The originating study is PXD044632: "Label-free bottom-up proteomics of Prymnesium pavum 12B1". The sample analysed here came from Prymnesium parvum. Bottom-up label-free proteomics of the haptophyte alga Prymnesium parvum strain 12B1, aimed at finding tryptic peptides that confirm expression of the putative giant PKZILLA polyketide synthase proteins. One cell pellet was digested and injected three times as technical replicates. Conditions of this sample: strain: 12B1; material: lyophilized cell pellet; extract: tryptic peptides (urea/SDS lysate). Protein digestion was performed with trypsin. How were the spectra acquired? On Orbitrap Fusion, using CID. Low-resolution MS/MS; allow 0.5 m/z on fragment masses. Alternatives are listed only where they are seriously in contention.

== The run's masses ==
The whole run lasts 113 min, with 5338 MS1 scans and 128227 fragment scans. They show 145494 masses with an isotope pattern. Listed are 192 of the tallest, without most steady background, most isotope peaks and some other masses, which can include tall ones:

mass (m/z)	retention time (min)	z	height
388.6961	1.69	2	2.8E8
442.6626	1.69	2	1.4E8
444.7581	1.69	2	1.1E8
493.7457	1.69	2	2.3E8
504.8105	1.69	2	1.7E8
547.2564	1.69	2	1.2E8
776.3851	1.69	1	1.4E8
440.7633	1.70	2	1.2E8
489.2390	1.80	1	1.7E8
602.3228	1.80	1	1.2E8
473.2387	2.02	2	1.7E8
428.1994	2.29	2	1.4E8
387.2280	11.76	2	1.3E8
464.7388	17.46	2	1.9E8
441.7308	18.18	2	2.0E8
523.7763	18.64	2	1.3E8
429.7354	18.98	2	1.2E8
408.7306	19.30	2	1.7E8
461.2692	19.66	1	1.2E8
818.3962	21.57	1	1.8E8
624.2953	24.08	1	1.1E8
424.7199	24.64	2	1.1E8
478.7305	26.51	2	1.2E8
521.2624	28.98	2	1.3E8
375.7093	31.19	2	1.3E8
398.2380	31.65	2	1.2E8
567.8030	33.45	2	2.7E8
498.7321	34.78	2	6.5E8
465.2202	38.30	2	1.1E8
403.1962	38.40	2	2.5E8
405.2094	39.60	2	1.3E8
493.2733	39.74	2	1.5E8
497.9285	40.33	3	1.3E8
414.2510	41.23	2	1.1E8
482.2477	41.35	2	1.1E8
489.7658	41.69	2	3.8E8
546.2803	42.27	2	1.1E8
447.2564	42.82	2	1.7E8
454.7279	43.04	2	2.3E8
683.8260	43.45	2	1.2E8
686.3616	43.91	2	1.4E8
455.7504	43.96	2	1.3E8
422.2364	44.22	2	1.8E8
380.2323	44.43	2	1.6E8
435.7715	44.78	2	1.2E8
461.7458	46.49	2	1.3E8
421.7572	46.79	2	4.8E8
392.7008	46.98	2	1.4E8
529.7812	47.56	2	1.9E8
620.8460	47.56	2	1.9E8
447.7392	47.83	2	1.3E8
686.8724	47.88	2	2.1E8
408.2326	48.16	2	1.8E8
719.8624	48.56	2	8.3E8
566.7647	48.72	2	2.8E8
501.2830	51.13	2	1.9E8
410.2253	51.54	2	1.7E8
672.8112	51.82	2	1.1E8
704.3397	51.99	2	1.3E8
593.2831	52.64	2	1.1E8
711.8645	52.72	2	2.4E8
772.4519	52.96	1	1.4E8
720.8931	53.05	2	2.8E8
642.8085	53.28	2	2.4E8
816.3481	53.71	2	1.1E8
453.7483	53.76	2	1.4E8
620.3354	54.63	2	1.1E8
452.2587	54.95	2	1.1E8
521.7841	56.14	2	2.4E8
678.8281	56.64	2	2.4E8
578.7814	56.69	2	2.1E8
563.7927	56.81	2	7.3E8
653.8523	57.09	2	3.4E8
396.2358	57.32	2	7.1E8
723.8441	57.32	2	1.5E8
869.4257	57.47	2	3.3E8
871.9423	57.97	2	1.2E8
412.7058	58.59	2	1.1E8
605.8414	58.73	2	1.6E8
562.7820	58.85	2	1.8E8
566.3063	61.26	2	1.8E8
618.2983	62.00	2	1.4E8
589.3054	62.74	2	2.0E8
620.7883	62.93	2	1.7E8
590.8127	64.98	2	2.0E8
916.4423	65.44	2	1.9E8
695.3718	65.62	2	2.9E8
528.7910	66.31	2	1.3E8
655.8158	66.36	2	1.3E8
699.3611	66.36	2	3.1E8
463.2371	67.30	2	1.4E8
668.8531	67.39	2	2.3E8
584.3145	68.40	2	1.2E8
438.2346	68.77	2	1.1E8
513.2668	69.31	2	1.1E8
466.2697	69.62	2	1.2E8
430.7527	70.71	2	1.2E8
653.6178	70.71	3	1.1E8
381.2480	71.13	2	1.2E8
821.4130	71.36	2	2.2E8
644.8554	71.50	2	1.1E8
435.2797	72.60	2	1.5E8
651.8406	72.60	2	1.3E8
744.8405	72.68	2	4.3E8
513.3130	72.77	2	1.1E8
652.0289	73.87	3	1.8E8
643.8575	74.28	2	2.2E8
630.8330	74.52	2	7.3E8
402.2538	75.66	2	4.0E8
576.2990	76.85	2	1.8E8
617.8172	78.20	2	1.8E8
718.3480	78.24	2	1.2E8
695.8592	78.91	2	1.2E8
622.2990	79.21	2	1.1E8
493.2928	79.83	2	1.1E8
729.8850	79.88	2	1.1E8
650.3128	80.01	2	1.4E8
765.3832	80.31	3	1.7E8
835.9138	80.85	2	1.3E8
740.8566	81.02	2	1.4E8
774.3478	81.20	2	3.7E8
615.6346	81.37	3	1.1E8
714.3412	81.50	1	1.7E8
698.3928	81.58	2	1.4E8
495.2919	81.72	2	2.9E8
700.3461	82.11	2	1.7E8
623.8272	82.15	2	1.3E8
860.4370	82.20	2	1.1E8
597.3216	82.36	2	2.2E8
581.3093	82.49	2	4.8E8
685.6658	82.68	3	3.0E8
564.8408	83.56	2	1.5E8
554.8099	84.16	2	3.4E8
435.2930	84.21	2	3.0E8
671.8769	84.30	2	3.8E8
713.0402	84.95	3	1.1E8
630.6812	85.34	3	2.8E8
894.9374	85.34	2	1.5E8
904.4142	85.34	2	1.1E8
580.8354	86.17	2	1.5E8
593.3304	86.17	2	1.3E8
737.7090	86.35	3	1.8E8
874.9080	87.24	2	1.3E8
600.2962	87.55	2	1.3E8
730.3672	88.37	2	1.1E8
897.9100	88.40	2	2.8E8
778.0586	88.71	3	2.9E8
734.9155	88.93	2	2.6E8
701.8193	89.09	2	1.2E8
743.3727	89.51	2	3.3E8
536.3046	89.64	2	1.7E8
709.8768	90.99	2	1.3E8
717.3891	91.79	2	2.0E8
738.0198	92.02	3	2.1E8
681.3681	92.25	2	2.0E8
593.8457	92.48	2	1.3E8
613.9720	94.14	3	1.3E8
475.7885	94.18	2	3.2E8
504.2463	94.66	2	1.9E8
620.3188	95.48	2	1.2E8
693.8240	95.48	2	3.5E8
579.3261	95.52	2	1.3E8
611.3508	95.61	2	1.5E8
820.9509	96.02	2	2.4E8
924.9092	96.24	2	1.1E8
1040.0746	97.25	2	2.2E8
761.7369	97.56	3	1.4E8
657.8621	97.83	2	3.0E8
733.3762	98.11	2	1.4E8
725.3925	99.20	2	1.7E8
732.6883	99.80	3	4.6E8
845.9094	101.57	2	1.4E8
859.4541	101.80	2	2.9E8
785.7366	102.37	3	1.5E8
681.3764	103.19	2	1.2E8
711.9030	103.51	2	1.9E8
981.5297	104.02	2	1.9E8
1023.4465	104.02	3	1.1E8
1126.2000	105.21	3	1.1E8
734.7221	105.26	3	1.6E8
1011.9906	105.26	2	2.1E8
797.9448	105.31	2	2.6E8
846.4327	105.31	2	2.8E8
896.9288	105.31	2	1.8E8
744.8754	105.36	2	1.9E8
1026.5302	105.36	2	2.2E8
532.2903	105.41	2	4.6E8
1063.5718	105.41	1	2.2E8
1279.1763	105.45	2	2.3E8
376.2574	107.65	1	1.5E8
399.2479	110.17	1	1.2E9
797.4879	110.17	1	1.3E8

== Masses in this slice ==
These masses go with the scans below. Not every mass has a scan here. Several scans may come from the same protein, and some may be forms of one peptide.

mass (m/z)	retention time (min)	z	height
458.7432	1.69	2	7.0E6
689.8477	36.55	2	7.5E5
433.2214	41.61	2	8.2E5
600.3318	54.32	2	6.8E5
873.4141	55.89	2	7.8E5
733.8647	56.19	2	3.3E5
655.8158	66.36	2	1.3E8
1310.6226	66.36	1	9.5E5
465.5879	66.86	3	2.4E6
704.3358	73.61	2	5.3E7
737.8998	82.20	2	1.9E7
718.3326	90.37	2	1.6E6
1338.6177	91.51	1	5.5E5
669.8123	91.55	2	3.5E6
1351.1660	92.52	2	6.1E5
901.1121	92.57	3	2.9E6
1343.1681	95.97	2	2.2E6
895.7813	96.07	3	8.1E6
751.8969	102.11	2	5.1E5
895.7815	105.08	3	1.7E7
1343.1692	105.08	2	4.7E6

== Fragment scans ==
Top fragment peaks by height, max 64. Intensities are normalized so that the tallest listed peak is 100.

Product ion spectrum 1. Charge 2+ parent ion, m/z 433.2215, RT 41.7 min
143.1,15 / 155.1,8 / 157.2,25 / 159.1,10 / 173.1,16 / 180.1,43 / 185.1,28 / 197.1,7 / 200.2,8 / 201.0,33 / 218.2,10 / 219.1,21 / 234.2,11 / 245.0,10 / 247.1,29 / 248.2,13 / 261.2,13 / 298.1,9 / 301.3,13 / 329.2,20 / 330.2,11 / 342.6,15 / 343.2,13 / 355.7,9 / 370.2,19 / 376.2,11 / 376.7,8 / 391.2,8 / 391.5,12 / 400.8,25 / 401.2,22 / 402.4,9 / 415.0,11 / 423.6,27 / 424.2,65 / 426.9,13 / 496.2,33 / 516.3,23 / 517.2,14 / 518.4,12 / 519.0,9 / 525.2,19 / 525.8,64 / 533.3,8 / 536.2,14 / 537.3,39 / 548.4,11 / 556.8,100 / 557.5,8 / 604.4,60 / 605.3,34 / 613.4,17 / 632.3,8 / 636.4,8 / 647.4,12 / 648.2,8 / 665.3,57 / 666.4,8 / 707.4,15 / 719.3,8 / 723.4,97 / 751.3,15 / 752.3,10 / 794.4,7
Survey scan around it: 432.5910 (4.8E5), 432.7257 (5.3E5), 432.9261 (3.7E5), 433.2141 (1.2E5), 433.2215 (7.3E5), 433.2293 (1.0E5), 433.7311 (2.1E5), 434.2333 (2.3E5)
Matched peaks:
| m/z | ion |
|---|---|
| 723.4 | y7 |
| 424.2 | parent-H2O²⁺ |
| 496.2 | y4 |
| 370.2 | b5 |
| 143.1 | b2 |
| 234.2 | y2 |
| 632.3 | b7 |
| 200.2 | b3 |
| 719.3 | b8 |
| 794.4 | y8 |
Best match: AAGGLFDSK (confident)

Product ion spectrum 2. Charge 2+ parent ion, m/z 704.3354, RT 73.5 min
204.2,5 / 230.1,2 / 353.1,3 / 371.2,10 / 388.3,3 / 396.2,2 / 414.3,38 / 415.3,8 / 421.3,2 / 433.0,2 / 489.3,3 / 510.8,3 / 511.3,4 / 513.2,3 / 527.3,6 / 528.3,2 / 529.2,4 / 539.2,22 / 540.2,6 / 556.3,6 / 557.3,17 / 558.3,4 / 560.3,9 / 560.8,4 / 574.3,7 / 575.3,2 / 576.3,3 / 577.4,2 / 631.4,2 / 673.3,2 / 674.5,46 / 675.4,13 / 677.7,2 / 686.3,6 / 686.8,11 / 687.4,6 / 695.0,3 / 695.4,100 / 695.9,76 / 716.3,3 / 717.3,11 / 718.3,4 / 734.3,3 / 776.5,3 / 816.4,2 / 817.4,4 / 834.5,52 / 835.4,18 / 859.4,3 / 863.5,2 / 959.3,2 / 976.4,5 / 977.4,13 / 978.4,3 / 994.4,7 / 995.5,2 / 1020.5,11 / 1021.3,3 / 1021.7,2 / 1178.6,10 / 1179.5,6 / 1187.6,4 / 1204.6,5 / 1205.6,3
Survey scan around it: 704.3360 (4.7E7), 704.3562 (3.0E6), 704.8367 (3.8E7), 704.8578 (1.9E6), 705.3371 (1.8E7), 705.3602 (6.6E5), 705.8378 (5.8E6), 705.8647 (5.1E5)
Matched peaks:
| m/z | ion |
|---|---|
| 695.4 | parent-H2O²⁺ |
| 834.5 | y7 |
| 674.5 | y6 |
| 414.3 | y4 |
| 835.4 | y7 isotope |
| 557.3 | b5-NH3 |
| 675.4 | y6 isotope |
| 977.4 | b8-NH3 |
| 1020.5 | y8 |
| 717.3 | b6-NH3 |
| 1178.6 | y10 |
| 371.2 | b4-NH3 |
| 560.3 | y5-NH3 |
| 415.3 | y4 isotope |
| 574.3 | b5 |
| 994.4 | b8 |
| 556.3 | b5-H2O |
| 1179.5 | y10 isotope |
| 1204.6 | b10 |
| 204.2 | y2 |
| 976.4 | b8-H2O |
| 1187.6 | b10-NH3 |
| 817.4 | y7-NH3 |
| 718.3 | b6-NH3 isotope |
| 558.3 | b5-NH3 isotope |
| 716.3 | b6-H2O |
| 1205.6 | b10 isotope |
| 1021.3 | y8 isotope |
| 510.8 | y8²⁺ |
| 978.4 | b8-NH3 isotope |
| 734.3 | b6 |
| 388.3 | b4 |
| 230.1 | b2 |
| 995.5 | b8 isotope |
| 816.4 | y7-H2O |
| 577.4 | y5 |
| 575.3 | b5 isotope |
| 396.2 | y4-H2O |
Best match: QTGTWC[Carbamidomethyl]PYPIGK (confident)

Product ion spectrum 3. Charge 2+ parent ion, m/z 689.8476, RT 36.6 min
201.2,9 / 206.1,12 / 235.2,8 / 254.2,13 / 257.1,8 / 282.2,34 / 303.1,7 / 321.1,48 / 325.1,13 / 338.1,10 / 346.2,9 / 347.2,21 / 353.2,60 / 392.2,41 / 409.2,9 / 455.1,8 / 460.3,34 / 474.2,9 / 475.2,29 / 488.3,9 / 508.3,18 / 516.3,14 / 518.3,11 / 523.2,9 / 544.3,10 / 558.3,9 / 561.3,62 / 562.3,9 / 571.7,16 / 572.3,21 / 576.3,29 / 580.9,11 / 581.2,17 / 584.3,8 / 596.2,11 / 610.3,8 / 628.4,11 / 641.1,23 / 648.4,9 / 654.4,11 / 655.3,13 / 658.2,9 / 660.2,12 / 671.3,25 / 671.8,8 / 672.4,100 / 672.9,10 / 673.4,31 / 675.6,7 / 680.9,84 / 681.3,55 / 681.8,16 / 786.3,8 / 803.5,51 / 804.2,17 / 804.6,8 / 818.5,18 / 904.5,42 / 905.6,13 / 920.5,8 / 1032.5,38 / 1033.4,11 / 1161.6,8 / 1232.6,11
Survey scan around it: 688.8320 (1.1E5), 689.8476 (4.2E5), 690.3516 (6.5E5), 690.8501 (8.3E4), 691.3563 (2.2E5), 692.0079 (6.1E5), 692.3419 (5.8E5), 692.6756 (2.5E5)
Matched peaks:
| m/z | ion |
|---|---|
| 672.4 | b6-NH3 or y6-H2O |
| 680.9 | parent-H2O²⁺ |
| 561.3 | y5 |
| 803.5 | y7 |
| 904.5 | y8 |
| 1032.5 | y9 |
| 460.3 | y4 |
| 475.2 | b4 |
| 576.3 | b5 |
| 671.3 | b6-H2O |
| 347.2 | b3 |
| 818.5 | b7 |
| 905.6 | y8 isotope |
| 1232.6 | b11 |
| 580.9 | y10²⁺ |
| 544.3 | y5-NH3 |
| 346.2 | y3 |
| 558.3 | b5-H2O |
| 562.3 | y5 isotope |
| 201.2 | y2-NH3 or b2-H2O |
| 1161.6 | b10 |
Best match: FAQQTLETNQAK (confident)

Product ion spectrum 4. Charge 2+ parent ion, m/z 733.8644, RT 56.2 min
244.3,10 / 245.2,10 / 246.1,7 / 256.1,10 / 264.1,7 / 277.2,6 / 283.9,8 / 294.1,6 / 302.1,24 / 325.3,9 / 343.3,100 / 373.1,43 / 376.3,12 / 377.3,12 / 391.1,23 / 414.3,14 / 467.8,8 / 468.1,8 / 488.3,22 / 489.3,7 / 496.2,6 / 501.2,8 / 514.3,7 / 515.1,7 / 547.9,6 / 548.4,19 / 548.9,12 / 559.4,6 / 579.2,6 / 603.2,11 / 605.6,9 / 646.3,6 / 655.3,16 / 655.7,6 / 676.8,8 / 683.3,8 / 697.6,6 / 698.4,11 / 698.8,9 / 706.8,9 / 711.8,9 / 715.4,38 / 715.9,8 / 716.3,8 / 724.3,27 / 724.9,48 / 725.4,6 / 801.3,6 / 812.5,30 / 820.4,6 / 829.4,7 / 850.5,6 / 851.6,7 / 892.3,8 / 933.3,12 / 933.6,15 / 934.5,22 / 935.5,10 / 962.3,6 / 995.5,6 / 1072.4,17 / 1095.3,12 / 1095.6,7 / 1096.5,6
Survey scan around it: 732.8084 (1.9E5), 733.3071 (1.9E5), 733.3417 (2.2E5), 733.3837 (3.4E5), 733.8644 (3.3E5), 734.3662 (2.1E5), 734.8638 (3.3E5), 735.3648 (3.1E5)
Matched peaks:
| m/z | ion |
|---|---|
| 343.3 | a3 |
| 724.9 | parent-H2O²⁺ |
| 812.5 | b7 |
| 1072.4 | b9 |
| 655.3 | y5 |
| 548.9 | y9²⁺ |
| 995.5 | y8 |
| 294.1 | y2 |
| 277.2 | y2-NH3 |
Best match: RITTPQDMETFK (confident)

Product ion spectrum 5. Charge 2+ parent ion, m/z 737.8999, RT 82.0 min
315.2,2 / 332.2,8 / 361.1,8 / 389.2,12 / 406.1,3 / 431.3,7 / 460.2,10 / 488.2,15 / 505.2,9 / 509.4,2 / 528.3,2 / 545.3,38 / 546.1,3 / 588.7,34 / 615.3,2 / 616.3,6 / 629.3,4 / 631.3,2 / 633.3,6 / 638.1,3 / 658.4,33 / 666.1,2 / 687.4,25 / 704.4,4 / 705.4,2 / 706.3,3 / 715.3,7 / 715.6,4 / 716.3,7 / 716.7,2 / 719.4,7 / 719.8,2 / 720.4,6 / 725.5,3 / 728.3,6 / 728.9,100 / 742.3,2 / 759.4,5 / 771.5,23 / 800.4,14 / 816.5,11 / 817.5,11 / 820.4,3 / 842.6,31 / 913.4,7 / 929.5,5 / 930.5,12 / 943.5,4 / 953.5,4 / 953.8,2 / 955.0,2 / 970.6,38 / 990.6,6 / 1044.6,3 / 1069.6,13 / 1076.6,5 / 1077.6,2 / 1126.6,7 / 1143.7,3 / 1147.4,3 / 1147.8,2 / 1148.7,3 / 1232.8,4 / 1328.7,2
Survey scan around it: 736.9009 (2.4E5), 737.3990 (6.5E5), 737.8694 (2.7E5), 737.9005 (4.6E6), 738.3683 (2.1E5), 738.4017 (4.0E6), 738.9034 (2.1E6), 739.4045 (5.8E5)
Matched peaks:
| m/z | ion |
|---|---|
| 728.9 | parent-H2O²⁺ |
| 545.3 | y5 |
| 970.6 | y9 |
| 658.4 | y6 |
| 842.6 | y8 |
| 687.4 | b7-NH3 |
| 771.5 | y7 |
| 488.2 | b5-NH3 |
| 800.4 | b8-NH3 |
| 1069.6 | y10 |
| 389.2 | b4-NH3 |
| 930.5 | b9 |
| 505.2 | b5 |
| 332.2 | y3 |
| 913.4 | b9-NH3 |
| 431.3 | y4 |
| 1126.6 | b11-NH3 |
| 616.3 | b6-NH3 |
| 633.3 | b6 |
| 953.5 | y9-NH3 |
| 704.4 | b7 |
| 1232.8 | y11 |
| 406.1 | b4 |
| 1044.6 | b10 |
| 1143.7 | b11 |
| 1328.7 | b13 |
| 528.3 | y5-NH3 |
| 615.3 | b6-H2O |
| 315.2 | y3-NH3 |
Best match: QGGYVQALINVNAK (confident)

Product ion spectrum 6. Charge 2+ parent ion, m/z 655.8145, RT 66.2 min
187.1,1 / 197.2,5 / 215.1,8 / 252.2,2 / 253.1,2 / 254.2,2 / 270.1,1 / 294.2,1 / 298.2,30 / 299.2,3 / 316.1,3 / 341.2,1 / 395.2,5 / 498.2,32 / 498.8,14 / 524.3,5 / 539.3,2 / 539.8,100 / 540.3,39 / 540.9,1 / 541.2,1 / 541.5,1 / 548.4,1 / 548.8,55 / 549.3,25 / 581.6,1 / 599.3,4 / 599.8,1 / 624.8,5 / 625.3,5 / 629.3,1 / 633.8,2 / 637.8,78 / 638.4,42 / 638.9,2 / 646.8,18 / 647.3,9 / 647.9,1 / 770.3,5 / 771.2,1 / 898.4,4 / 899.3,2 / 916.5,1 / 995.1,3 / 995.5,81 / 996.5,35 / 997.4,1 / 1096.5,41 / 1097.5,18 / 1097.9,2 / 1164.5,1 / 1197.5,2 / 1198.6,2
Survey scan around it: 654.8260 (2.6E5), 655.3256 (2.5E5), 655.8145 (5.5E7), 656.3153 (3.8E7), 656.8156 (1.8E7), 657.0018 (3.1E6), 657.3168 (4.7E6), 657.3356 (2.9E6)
Matched peaks:
| m/z | ion |
|---|---|
| 539.8 | y9-H2O²⁺ |
| 995.5 | y8 |
| 548.8 | y9²⁺ |
| 638.4 | b6-H2O or y5-NH3 |
| 1096.5 | y9 |
| 996.5 | y8 isotope |
| 498.2 | y8²⁺ |
| 298.2 | b3-H2O |
| 646.8 | parent-H2O²⁺ |
| 1097.5 | y9 isotope |
| 215.1 | b2 |
| 197.2 | b2-H2O |
| 599.3 | y10²⁺ |
| 316.1 | b3 |
| 1197.5 | y10 |
| 1198.6 | y10 isotope |
| 1164.5 | b10 |
Best match: ITTPQDMETFK (confident)

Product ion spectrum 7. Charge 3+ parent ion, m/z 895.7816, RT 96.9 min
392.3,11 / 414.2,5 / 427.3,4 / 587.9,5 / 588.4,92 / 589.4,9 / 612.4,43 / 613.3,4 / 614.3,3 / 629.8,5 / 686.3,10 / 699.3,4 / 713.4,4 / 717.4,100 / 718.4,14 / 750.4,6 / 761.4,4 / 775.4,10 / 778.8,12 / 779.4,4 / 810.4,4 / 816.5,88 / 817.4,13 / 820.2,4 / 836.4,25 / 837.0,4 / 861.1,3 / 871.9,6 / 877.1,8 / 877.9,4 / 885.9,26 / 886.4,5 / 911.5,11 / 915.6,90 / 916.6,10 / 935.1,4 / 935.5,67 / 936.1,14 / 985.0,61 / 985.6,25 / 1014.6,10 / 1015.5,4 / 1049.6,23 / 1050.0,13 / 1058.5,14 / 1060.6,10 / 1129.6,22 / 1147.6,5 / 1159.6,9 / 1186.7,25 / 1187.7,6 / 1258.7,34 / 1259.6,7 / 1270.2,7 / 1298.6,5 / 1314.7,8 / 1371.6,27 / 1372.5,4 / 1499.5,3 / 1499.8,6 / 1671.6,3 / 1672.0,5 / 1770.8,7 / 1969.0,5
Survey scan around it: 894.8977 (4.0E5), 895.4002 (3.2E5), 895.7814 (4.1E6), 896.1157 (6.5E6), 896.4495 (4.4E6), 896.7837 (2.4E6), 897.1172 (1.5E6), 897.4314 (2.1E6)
Matched peaks:
| m/z | ion |
|---|---|
| 717.4 | y7 |
| 588.4 | y6 |
| 915.6 | y9 |
| 816.5 | y8 |
| 935.5 | b18²⁺ |
| 985.0 | b19²⁺ |
| 612.4 | b6 |
| 1258.7 | b12 |
| 1371.6 | b13 |
| 885.9 | b17²⁺ |
| 836.4 | b16²⁺ |
| 1186.7 | y12 |
| 1049.6 | b20²⁺ |
| 1129.6 | b11 or y11 |
| 718.4 | y7 isotope |
| 1058.5 | b10 |
| 817.4 | y8 isotope |
| 778.8 | b15²⁺ or y15²⁺ |
| 911.5 | b9 |
| 392.3 | y4 |
| 916.6 | y9 isotope |
| 686.3 | b13²⁺ |
| 1014.6 | y10 |
| 589.4 | y6 isotope |
| 877.1 | b17-H2O²⁺ |
| 1314.7 | y13 |
| 1770.8 | b17 |
| 1259.6 | b12 isotope |
| 1270.2 | b25²⁺ |
| 750.4 | b14²⁺ |
| 1499.8 | b14 |
| 1187.7 | y12 isotope |
| 1969.0 | b19 |
| 629.8 | b12²⁺ |
| 1147.6 | b22²⁺ |
| 1672.0 | b16 |
| 613.3 | b6 isotope |
| 699.3 | y7-H2O |
| 810.4 | b8 |
| 1372.5 | b13 isotope |
| 427.3 | b4 |
| 1015.5 | y10 isotope |
Best match: MPPTGQPTTFAEIQGDVVVEPVSGTK (confident)

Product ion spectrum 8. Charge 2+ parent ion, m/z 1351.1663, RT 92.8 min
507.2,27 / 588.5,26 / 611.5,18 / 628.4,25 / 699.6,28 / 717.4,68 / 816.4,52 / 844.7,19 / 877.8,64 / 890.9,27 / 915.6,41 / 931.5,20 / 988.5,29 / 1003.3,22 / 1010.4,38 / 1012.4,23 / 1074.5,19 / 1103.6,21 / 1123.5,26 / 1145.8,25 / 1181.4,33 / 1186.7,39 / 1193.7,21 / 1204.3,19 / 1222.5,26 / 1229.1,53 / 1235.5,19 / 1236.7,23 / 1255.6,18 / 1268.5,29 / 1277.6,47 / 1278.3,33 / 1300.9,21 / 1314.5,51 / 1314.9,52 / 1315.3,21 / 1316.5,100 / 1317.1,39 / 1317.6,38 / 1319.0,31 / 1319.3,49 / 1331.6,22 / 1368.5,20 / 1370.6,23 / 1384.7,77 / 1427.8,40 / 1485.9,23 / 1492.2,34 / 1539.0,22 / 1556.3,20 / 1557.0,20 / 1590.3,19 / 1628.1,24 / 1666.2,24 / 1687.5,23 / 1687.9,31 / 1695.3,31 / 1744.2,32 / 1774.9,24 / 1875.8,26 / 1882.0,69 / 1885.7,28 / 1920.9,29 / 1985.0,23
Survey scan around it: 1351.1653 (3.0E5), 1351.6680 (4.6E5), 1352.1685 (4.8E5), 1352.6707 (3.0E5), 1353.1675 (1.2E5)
Compared with scan 7, the neutral mass is about 16.00 Da heavier. Shared peaks include scan 7's y6, y7, y8, y9, y12 and y13. Moved by the same mass: scan 7's b6 to 628.4, b10 to 1074.5, b16 to 1687.9, b19 to 1985.0.
Matched peaks:
| m/z | ion |
|---|---|
| 717.4 | y7 |
| 1229.1 | y24²⁺ |
| 816.4 | y8 |
| 1314.9 | y13 |
| 1277.6 | y25²⁺ |
| 915.6 | y9 |
| 1427.8 | y14 |
| 1186.7 | y12 |
| 1687.9 | b16 |
| 1875.8 | y18 |
| 588.5 | y6 |
| 628.4 | b6 |
| 1774.9 | y17 |
| 1985.0 | b19 |
| 1370.6 | b13-NH3 |
| 1557.0 | y15 |
| 1074.5 | b10 |
Best match: M[Oxidation]PPTGQPTTFAEIQGDVVVEPVSGTK (confident)

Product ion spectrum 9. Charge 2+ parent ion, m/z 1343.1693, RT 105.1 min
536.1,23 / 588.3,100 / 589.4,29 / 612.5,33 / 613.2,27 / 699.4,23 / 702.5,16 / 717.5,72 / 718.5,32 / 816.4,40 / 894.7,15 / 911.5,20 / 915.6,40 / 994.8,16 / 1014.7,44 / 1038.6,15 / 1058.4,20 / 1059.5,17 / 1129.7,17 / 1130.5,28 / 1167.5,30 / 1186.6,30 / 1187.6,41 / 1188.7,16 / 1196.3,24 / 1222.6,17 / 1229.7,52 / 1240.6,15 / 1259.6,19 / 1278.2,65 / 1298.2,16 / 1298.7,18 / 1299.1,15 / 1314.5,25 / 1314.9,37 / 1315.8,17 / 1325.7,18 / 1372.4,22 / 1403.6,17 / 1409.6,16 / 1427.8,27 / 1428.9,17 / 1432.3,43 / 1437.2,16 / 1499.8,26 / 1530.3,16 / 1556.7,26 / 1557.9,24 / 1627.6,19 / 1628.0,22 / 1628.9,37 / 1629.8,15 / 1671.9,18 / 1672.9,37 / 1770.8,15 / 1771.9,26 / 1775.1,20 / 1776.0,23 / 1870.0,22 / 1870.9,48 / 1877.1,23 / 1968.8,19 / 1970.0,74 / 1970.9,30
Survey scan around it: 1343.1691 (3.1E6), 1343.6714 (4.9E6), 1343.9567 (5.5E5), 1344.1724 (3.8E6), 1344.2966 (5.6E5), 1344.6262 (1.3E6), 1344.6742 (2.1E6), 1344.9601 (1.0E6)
The same neutral mass as scan 7, at another charge, but 8 min later. Recurring here: scan 7's b19, y6, y7, y8, y9, y10, y12 and y13.
Matched peaks:
| m/z | ion |
|---|---|
| 588.3 | y6 |
| 717.5 | y7 |
| 1014.7 | y10 |
| 915.6 | y9 |
| 816.4 | y8 |
| 1314.9 | y13 |
| 612.5 | b6 |
| 718.5 | y7 isotope |
| 1186.6 | y12 |
| 589.4 | y6 isotope |
| 1130.5 | y22²⁺ |
| 1427.8 | y14 |
| 1499.8 | b14 |
| 1556.7 | b15 or y15 |
| 1776.0 | y17 isotope |
| 699.4 | y7-H2O |
| 1628.0 | y16 |
| 1870.0 | b18 |
| 1775.1 | y17 |
| 1058.4 | b10 |
| 911.5 | b9 |
| 1968.8 | b19 |
| 1671.9 | b16 |
| 1059.5 | b10 isotope |
| 1129.7 | y11 or b11 |
| 1428.9 | y14 isotope |
| 1315.8 | y13 isotope |
| 1770.8 | b17 |
| 1240.6 | b12-H2O |
| 894.7 | b9-NH3 |
Best match: MPPTGQPTTFAEIQGDVVVEPVSGTK (confident)

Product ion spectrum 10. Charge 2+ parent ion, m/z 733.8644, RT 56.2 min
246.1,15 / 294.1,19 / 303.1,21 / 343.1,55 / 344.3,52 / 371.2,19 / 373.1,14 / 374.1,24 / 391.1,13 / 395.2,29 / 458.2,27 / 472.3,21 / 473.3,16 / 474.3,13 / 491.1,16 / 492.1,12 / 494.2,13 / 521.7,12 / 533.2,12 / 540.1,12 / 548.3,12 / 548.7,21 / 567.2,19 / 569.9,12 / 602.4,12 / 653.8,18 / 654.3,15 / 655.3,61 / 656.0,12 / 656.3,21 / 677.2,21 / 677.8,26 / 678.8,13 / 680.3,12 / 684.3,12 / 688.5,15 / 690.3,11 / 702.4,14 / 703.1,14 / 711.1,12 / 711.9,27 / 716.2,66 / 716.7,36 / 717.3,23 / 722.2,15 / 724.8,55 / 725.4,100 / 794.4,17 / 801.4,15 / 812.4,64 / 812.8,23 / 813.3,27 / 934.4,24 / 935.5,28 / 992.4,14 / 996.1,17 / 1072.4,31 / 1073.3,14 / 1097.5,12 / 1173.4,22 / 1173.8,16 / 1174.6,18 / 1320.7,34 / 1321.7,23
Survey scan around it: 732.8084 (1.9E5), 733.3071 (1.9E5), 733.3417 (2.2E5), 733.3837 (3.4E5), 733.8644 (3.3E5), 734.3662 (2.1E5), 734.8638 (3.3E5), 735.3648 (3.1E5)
Same precursor as scan 4 and at about the same time. Recurring here: scan 4's b7, b9, y2, y5 and y9²⁺.
Matched peaks:
| m/z | ion |
|---|---|
| 812.4 | b7 |
| 655.3 | y5 |
| 724.8 | parent-H2O²⁺ |
| 343.1 | a3 |
| 1320.7 | b11 |
| 1072.4 | b9 |
| 395.2 | y3 |
| 1321.7 | b11 isotope |
| 1173.4 | b10 |
| 548.7 | y9²⁺ |
| 472.3 | b4 |
| 294.1 | y2 |
| 371.2 | b3 |
| 794.4 | b7-H2O |
| 1073.3 | b9 isotope |
| 680.3 | b6-NH3 |
| 656.0 | y11²⁺ |
Best match: RITTPQDMETFK (confident)

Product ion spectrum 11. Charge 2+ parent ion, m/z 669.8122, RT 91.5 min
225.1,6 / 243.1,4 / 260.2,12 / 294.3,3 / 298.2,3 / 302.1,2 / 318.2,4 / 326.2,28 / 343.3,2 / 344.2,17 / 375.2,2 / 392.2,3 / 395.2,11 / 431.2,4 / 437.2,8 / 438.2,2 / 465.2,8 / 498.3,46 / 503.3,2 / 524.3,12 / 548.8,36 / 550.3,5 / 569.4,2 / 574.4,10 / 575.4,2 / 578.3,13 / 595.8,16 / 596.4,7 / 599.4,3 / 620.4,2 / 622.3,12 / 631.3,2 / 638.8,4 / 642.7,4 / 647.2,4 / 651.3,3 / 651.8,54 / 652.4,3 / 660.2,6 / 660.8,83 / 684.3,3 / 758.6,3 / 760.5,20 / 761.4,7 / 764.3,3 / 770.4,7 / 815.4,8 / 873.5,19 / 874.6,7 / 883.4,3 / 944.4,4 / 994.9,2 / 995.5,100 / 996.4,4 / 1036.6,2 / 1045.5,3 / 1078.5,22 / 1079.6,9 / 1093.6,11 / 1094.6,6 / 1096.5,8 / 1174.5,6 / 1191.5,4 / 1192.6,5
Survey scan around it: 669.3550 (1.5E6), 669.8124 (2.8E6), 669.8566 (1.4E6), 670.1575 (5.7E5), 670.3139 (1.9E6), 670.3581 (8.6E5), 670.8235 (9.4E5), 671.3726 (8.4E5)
Compared with scan 6, this peptide measures about 28.00 Da heavier. Recurring here: that scan's y8, y8²⁺, y9, y9²⁺ and y10²⁺. Moved by the same mass: scan 6's b2 to 243.1, b3 to 344.2, b10 to 1192.6.
Matched peaks:
| m/z | ion |
|---|---|
| 995.5 | y8 |
| 660.8 | parent-H2O²⁺ |
| 498.3 | y8²⁺ |
| 548.8 | y9²⁺ |
| 326.2 | b3-H2O |
| 1078.5 | y9-H2O |
| 344.2 | b3 |
| 524.3 | y4 |
| 395.2 | y3 |
| 815.4 | b7 |
| 1096.5 | y9 |
| 770.4 | y6 |
| 225.1 | b2-H2O |
| 1174.5 | b10-H2O |
| 1192.6 | b10 |
| 944.4 | b8 |
| 243.1 | b2 |
| 996.4 | y8 isotope |
| 599.4 | y10²⁺ |
| 294.3 | y2 |
| 1045.5 | b9 |
| 684.3 | b6 |
| 569.4 | b5 |
Best match: [Formyl]-ITTPQDMETFK (fairly confident)

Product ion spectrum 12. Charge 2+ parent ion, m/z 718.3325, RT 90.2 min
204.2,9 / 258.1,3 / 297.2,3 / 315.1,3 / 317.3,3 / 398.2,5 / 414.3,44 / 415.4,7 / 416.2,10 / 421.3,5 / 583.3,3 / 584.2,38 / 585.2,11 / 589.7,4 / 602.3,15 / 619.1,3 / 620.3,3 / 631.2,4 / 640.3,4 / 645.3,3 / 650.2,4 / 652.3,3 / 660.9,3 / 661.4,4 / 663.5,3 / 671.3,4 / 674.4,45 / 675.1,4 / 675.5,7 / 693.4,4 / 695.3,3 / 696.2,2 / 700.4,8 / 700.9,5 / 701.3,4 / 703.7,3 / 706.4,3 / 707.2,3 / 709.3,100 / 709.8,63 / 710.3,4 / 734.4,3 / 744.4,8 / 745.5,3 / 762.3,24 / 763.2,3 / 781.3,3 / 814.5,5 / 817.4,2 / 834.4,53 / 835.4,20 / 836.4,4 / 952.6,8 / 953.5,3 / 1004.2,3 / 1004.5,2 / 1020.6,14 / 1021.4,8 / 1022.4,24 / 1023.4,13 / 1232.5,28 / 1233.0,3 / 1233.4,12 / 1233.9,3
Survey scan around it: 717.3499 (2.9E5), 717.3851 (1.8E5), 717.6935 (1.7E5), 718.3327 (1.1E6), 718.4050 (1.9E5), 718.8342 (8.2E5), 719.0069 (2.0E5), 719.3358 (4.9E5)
Compared with scan 2, the neutral mass is about 27.99 Da heavier. The peaks in common include that scan's y2, y4, y6, y7 and y8. Moved by the same mass: that scan's b2 to 258.1, b4 to 416.2, b5 to 602.3, b6 to 762.3, b8 to 1022.4.
Matched peaks:
| m/z | ion |
|---|---|
| 709.3 | parent-H2O²⁺ |
| 834.4 | y7 |
| 674.4 | y6 |
| 414.3 | y4 |
| 584.2 | b5-H2O |
| 1232.5 | b10 |
| 762.3 | b6 |
| 1022.4 | b8 |
| 835.4 | y7 isotope |
| 602.3 | b5 |
| 1020.6 | y8 |
| 1023.4 | b8 isotope |
| 416.2 | b4 |
| 204.2 | y2 |
| 1021.4 | y8 isotope |
| 744.4 | b6-H2O |
| 415.4 | y4 isotope |
| 398.2 | b4-H2O |
| 763.2 | b6 isotope |
| 745.5 | b6-H2O isotope |
| 317.3 | y3 |
| 258.1 | b2 |
| 297.2 | b3-H2O |
| 315.1 | b3 |
| 817.4 | y7-NH3 |
| 1004.5 | b8-H2O |
Best match: [Formyl]-QTGTWC[Carbamidomethyl]PYPIGK (fairly confident)

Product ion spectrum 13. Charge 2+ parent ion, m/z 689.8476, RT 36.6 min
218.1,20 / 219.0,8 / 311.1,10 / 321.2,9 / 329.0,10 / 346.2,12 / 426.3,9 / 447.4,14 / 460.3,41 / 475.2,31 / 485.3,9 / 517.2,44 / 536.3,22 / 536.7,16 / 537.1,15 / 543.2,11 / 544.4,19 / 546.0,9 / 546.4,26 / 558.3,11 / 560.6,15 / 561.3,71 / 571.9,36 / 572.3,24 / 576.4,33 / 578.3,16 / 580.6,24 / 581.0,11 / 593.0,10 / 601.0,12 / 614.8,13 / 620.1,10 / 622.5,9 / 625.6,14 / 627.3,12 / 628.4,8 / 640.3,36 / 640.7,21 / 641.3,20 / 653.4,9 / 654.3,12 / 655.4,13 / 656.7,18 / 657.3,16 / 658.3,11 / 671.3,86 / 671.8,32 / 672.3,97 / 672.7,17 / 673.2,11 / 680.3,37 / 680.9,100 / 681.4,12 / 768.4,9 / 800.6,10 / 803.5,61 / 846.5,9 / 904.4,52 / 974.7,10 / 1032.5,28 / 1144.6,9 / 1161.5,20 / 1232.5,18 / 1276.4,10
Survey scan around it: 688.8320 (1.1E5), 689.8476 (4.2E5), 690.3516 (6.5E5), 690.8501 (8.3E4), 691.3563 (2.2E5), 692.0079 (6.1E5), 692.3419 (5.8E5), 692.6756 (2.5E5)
Same precursor as scan 3 and at about the same time. Recurring here: that scan's b11, y3, y4, y5, y7, y8, y9 and y10²⁺.
Matched peaks:
| m/z | ion |
|---|---|
| 680.9 | parent-H2O²⁺ |
| 672.3 | b6-NH3 or y6-H2O |
| 671.3 | b6-H2O |
| 561.3 | y5 |
| 803.5 | y7 |
| 904.4 | y8 |
| 517.2 | y9²⁺ |
| 460.3 | y4 |
| 576.4 | b5 |
| 475.2 | b4 |
| 1032.5 | y9 |
| 218.1 | y2 |
| 1161.5 | b10 |
| 1232.5 | b11 |
| 346.2 | y3 |
| 581.0 | y10²⁺ |
| 558.3 | b5-H2O |
| 1144.6 | b10-NH3 |
Best match: FAQQTLETNQAK (confident)

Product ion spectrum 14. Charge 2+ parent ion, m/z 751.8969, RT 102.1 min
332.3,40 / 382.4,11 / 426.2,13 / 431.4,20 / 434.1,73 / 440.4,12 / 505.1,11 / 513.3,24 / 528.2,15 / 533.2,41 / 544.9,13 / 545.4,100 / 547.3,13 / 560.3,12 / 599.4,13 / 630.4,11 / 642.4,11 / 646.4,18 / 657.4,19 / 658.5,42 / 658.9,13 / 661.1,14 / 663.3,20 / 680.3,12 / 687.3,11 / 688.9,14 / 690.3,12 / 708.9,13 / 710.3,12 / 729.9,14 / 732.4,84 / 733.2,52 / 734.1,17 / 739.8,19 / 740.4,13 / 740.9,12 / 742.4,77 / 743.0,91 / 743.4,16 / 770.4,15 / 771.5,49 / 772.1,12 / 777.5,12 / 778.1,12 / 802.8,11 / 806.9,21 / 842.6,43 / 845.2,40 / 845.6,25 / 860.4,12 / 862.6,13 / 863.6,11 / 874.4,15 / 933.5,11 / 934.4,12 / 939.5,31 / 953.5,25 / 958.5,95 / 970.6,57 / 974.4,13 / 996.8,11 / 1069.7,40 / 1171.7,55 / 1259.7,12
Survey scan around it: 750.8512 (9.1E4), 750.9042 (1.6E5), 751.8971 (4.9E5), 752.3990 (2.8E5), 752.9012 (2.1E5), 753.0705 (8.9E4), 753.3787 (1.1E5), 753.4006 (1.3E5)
Matched peaks: no assignments
Best match: no reliable match

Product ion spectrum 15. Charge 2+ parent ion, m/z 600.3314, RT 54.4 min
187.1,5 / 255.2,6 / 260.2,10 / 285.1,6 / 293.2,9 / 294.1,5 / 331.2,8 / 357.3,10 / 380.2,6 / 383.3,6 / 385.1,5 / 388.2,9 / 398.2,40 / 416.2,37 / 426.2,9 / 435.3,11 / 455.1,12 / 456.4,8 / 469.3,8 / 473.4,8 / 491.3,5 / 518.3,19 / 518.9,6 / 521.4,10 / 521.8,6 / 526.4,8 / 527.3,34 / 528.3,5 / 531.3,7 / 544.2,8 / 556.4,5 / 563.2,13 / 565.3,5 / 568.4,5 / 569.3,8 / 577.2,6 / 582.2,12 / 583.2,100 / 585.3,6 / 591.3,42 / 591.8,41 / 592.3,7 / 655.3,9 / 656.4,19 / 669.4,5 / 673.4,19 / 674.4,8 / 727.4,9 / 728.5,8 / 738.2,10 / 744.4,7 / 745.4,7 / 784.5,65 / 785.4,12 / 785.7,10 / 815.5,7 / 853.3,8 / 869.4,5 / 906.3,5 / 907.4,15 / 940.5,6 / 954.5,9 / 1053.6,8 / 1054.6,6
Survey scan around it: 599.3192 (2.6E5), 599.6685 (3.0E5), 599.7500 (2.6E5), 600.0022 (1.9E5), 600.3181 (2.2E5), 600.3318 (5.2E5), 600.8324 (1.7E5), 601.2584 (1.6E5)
Matched peaks:
| m/z | ion |
|---|---|
| 784.5 | y8 |
| 591.3 | parent-H2O²⁺ |
| 398.2 | b5-H2O |
| 416.2 | b5 |
| 527.3 | y5 |
| 656.4 | y6 |
| 673.4 | b8 |
| 455.1 | b6-H2O |
| 785.4 | y8 isotope |
| 521.4 | y11²⁺ |
| 260.2 | y2 |
| 954.5 | y10 |
| 727.4 | y7 |
| 655.3 | b8-H2O |
| 388.2 | a5 |
| 674.4 | b8 isotope |
| 544.2 | b7 |
| 1053.6 | b12 |
| 331.2 | y3 |
| 285.1 | b4-H2O |
| 940.5 | b11 |
| 1054.6 | b12 isotope |
| 528.3 | y5 isotope |
| 869.4 | b10 |
Best match: GTSGLGAEPVAIK (confident)

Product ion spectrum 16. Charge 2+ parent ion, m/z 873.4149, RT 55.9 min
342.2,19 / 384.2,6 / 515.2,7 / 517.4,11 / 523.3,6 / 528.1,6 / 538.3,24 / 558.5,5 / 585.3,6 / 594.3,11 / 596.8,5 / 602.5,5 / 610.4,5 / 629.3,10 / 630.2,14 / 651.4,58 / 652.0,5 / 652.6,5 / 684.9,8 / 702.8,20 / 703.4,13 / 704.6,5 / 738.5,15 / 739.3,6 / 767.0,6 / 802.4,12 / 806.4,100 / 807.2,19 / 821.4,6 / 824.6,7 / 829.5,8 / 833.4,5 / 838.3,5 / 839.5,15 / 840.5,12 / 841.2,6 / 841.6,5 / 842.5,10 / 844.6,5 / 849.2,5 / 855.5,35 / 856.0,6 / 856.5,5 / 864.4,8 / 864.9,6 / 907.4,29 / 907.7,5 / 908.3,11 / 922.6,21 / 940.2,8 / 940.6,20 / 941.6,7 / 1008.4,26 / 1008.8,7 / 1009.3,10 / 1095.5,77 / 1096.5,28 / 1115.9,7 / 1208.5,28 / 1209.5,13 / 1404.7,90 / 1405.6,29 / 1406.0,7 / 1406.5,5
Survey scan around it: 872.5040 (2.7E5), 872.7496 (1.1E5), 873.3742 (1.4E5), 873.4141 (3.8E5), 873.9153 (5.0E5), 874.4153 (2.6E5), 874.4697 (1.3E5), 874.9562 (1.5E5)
Matched peaks:
| m/z | ion |
|---|---|
| 806.4 | y6 |
| 1404.7 | y12 |
| 1095.5 | y9 |
| 651.4 | b7 |
| 907.4 | y7 |
| 1405.6 | y12 isotope |
| 1208.5 | y10 |
| 1096.5 | y9 isotope |
| 1008.4 | y8 |
| 538.3 | b6 |
| 922.6 | b10-H2O |
| 702.8 | y12²⁺ |
| 940.6 | b10 |
| 342.2 | b4 |
| 807.2 | y6 isotope |
| 738.5 | b8 |
| 839.5 | b9 |
| 1209.5 | y10 isotope |
| 802.4 | y14²⁺ |
| 594.3 | y4 |
| 864.4 | parent-H2O²⁺ |
| 941.6 | b10 isotope |
| 739.3 | b8 isotope |
| 767.0 | y13²⁺ |
Best match: AAAQPVLSTTPDC[Carbamidomethyl]C[Carbamidomethyl]VR (confident)

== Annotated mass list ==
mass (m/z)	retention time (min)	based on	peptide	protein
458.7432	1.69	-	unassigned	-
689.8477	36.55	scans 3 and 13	FAQQTLETNQAK	Protein kinase domain-containing protein (A0AB34JN43)
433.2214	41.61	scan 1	AAGGLFDSK	Small-subunit processome Utp12 domain-containing protein (A0AB34K097)
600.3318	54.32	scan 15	GTSGLGAEPVAIK	Protein kinase domain-containing protein (A0AB34JN43)
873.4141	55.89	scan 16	AAAQPVLSTTPDC[Carbamidomethyl]C[Carbamidomethyl]VR	Small-subunit processome Utp12 domain-containing protein (A0AB34K097)
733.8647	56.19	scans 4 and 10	RITTPQDMETFK	Uncharacterized protein (A0AB34K346)
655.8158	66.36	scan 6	ITTPQDMETFK	Uncharacterized protein (A0AB34K346)
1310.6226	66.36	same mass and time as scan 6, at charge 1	ITTPQDMETFK	Uncharacterized protein (A0AB34K346)
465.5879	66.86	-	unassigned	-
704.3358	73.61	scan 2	QTGTWC[Carbamidomethyl]PYPIGK	Uncharacterized protein (A0AB34K346)
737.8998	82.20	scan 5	QGGYVQALINVNAK	Uncharacterized protein (A0AB34K346)
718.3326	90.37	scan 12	[Formyl]-QTGTWC[Carbamidomethyl]PYPIGK	Uncharacterized protein (A0AB34K346)
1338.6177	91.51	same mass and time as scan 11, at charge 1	[Formyl]-ITTPQDMETFK	Uncharacterized protein (A0AB34K346)
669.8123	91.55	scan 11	[Formyl]-ITTPQDMETFK	Uncharacterized protein (A0AB34K346)
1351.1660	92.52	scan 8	M[Oxidation]PPTGQPTTFAEIQGDVVVEPVSGTK	Uncharacterized protein (A0AB34K346)
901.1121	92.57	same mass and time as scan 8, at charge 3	M[Oxidation]PPTGQPTTFAEIQGDVVVEPVSGTK	Uncharacterized protein (A0AB34K346)
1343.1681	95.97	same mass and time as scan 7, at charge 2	MPPTGQPTTFAEIQGDVVVEPVSGTK	Uncharacterized protein (A0AB34K346)
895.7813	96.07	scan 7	MPPTGQPTTFAEIQGDVVVEPVSGTK	Uncharacterized protein (A0AB34K346)
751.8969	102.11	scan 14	unassigned	-
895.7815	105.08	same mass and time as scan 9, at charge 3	MPPTGQPTTFAEIQGDVVVEPVSGTK	Uncharacterized protein (A0AB34K346)
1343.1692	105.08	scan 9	MPPTGQPTTFAEIQGDVVVEPVSGTK	Uncharacterized protein (A0AB34K346)

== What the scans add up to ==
- Scans 1 and 16: 2 peptides of Small-subunit processome Utp12 domain-containing protein (AB1Y20_009032, A0AB34K097). These scans cover residues 269-284 and 344-352 of its 633 residues.
- Scans 2, 4, 5, 6, 7, 8, 9, 10, 11 and 12: 5 peptides of Uncharacterized protein (AB1Y20_015490, A0AB34K346). These scans cover residues 88-113, 121-132, 137-148 and 152-165 of its 188 residues.
- Scans 3, 13 and 15: 2 peptides of Protein kinase domain-containing protein (AB1Y20_017420, A0AB34JN43). These scans cover residues 145-156 and 188-200 of its 567 residues.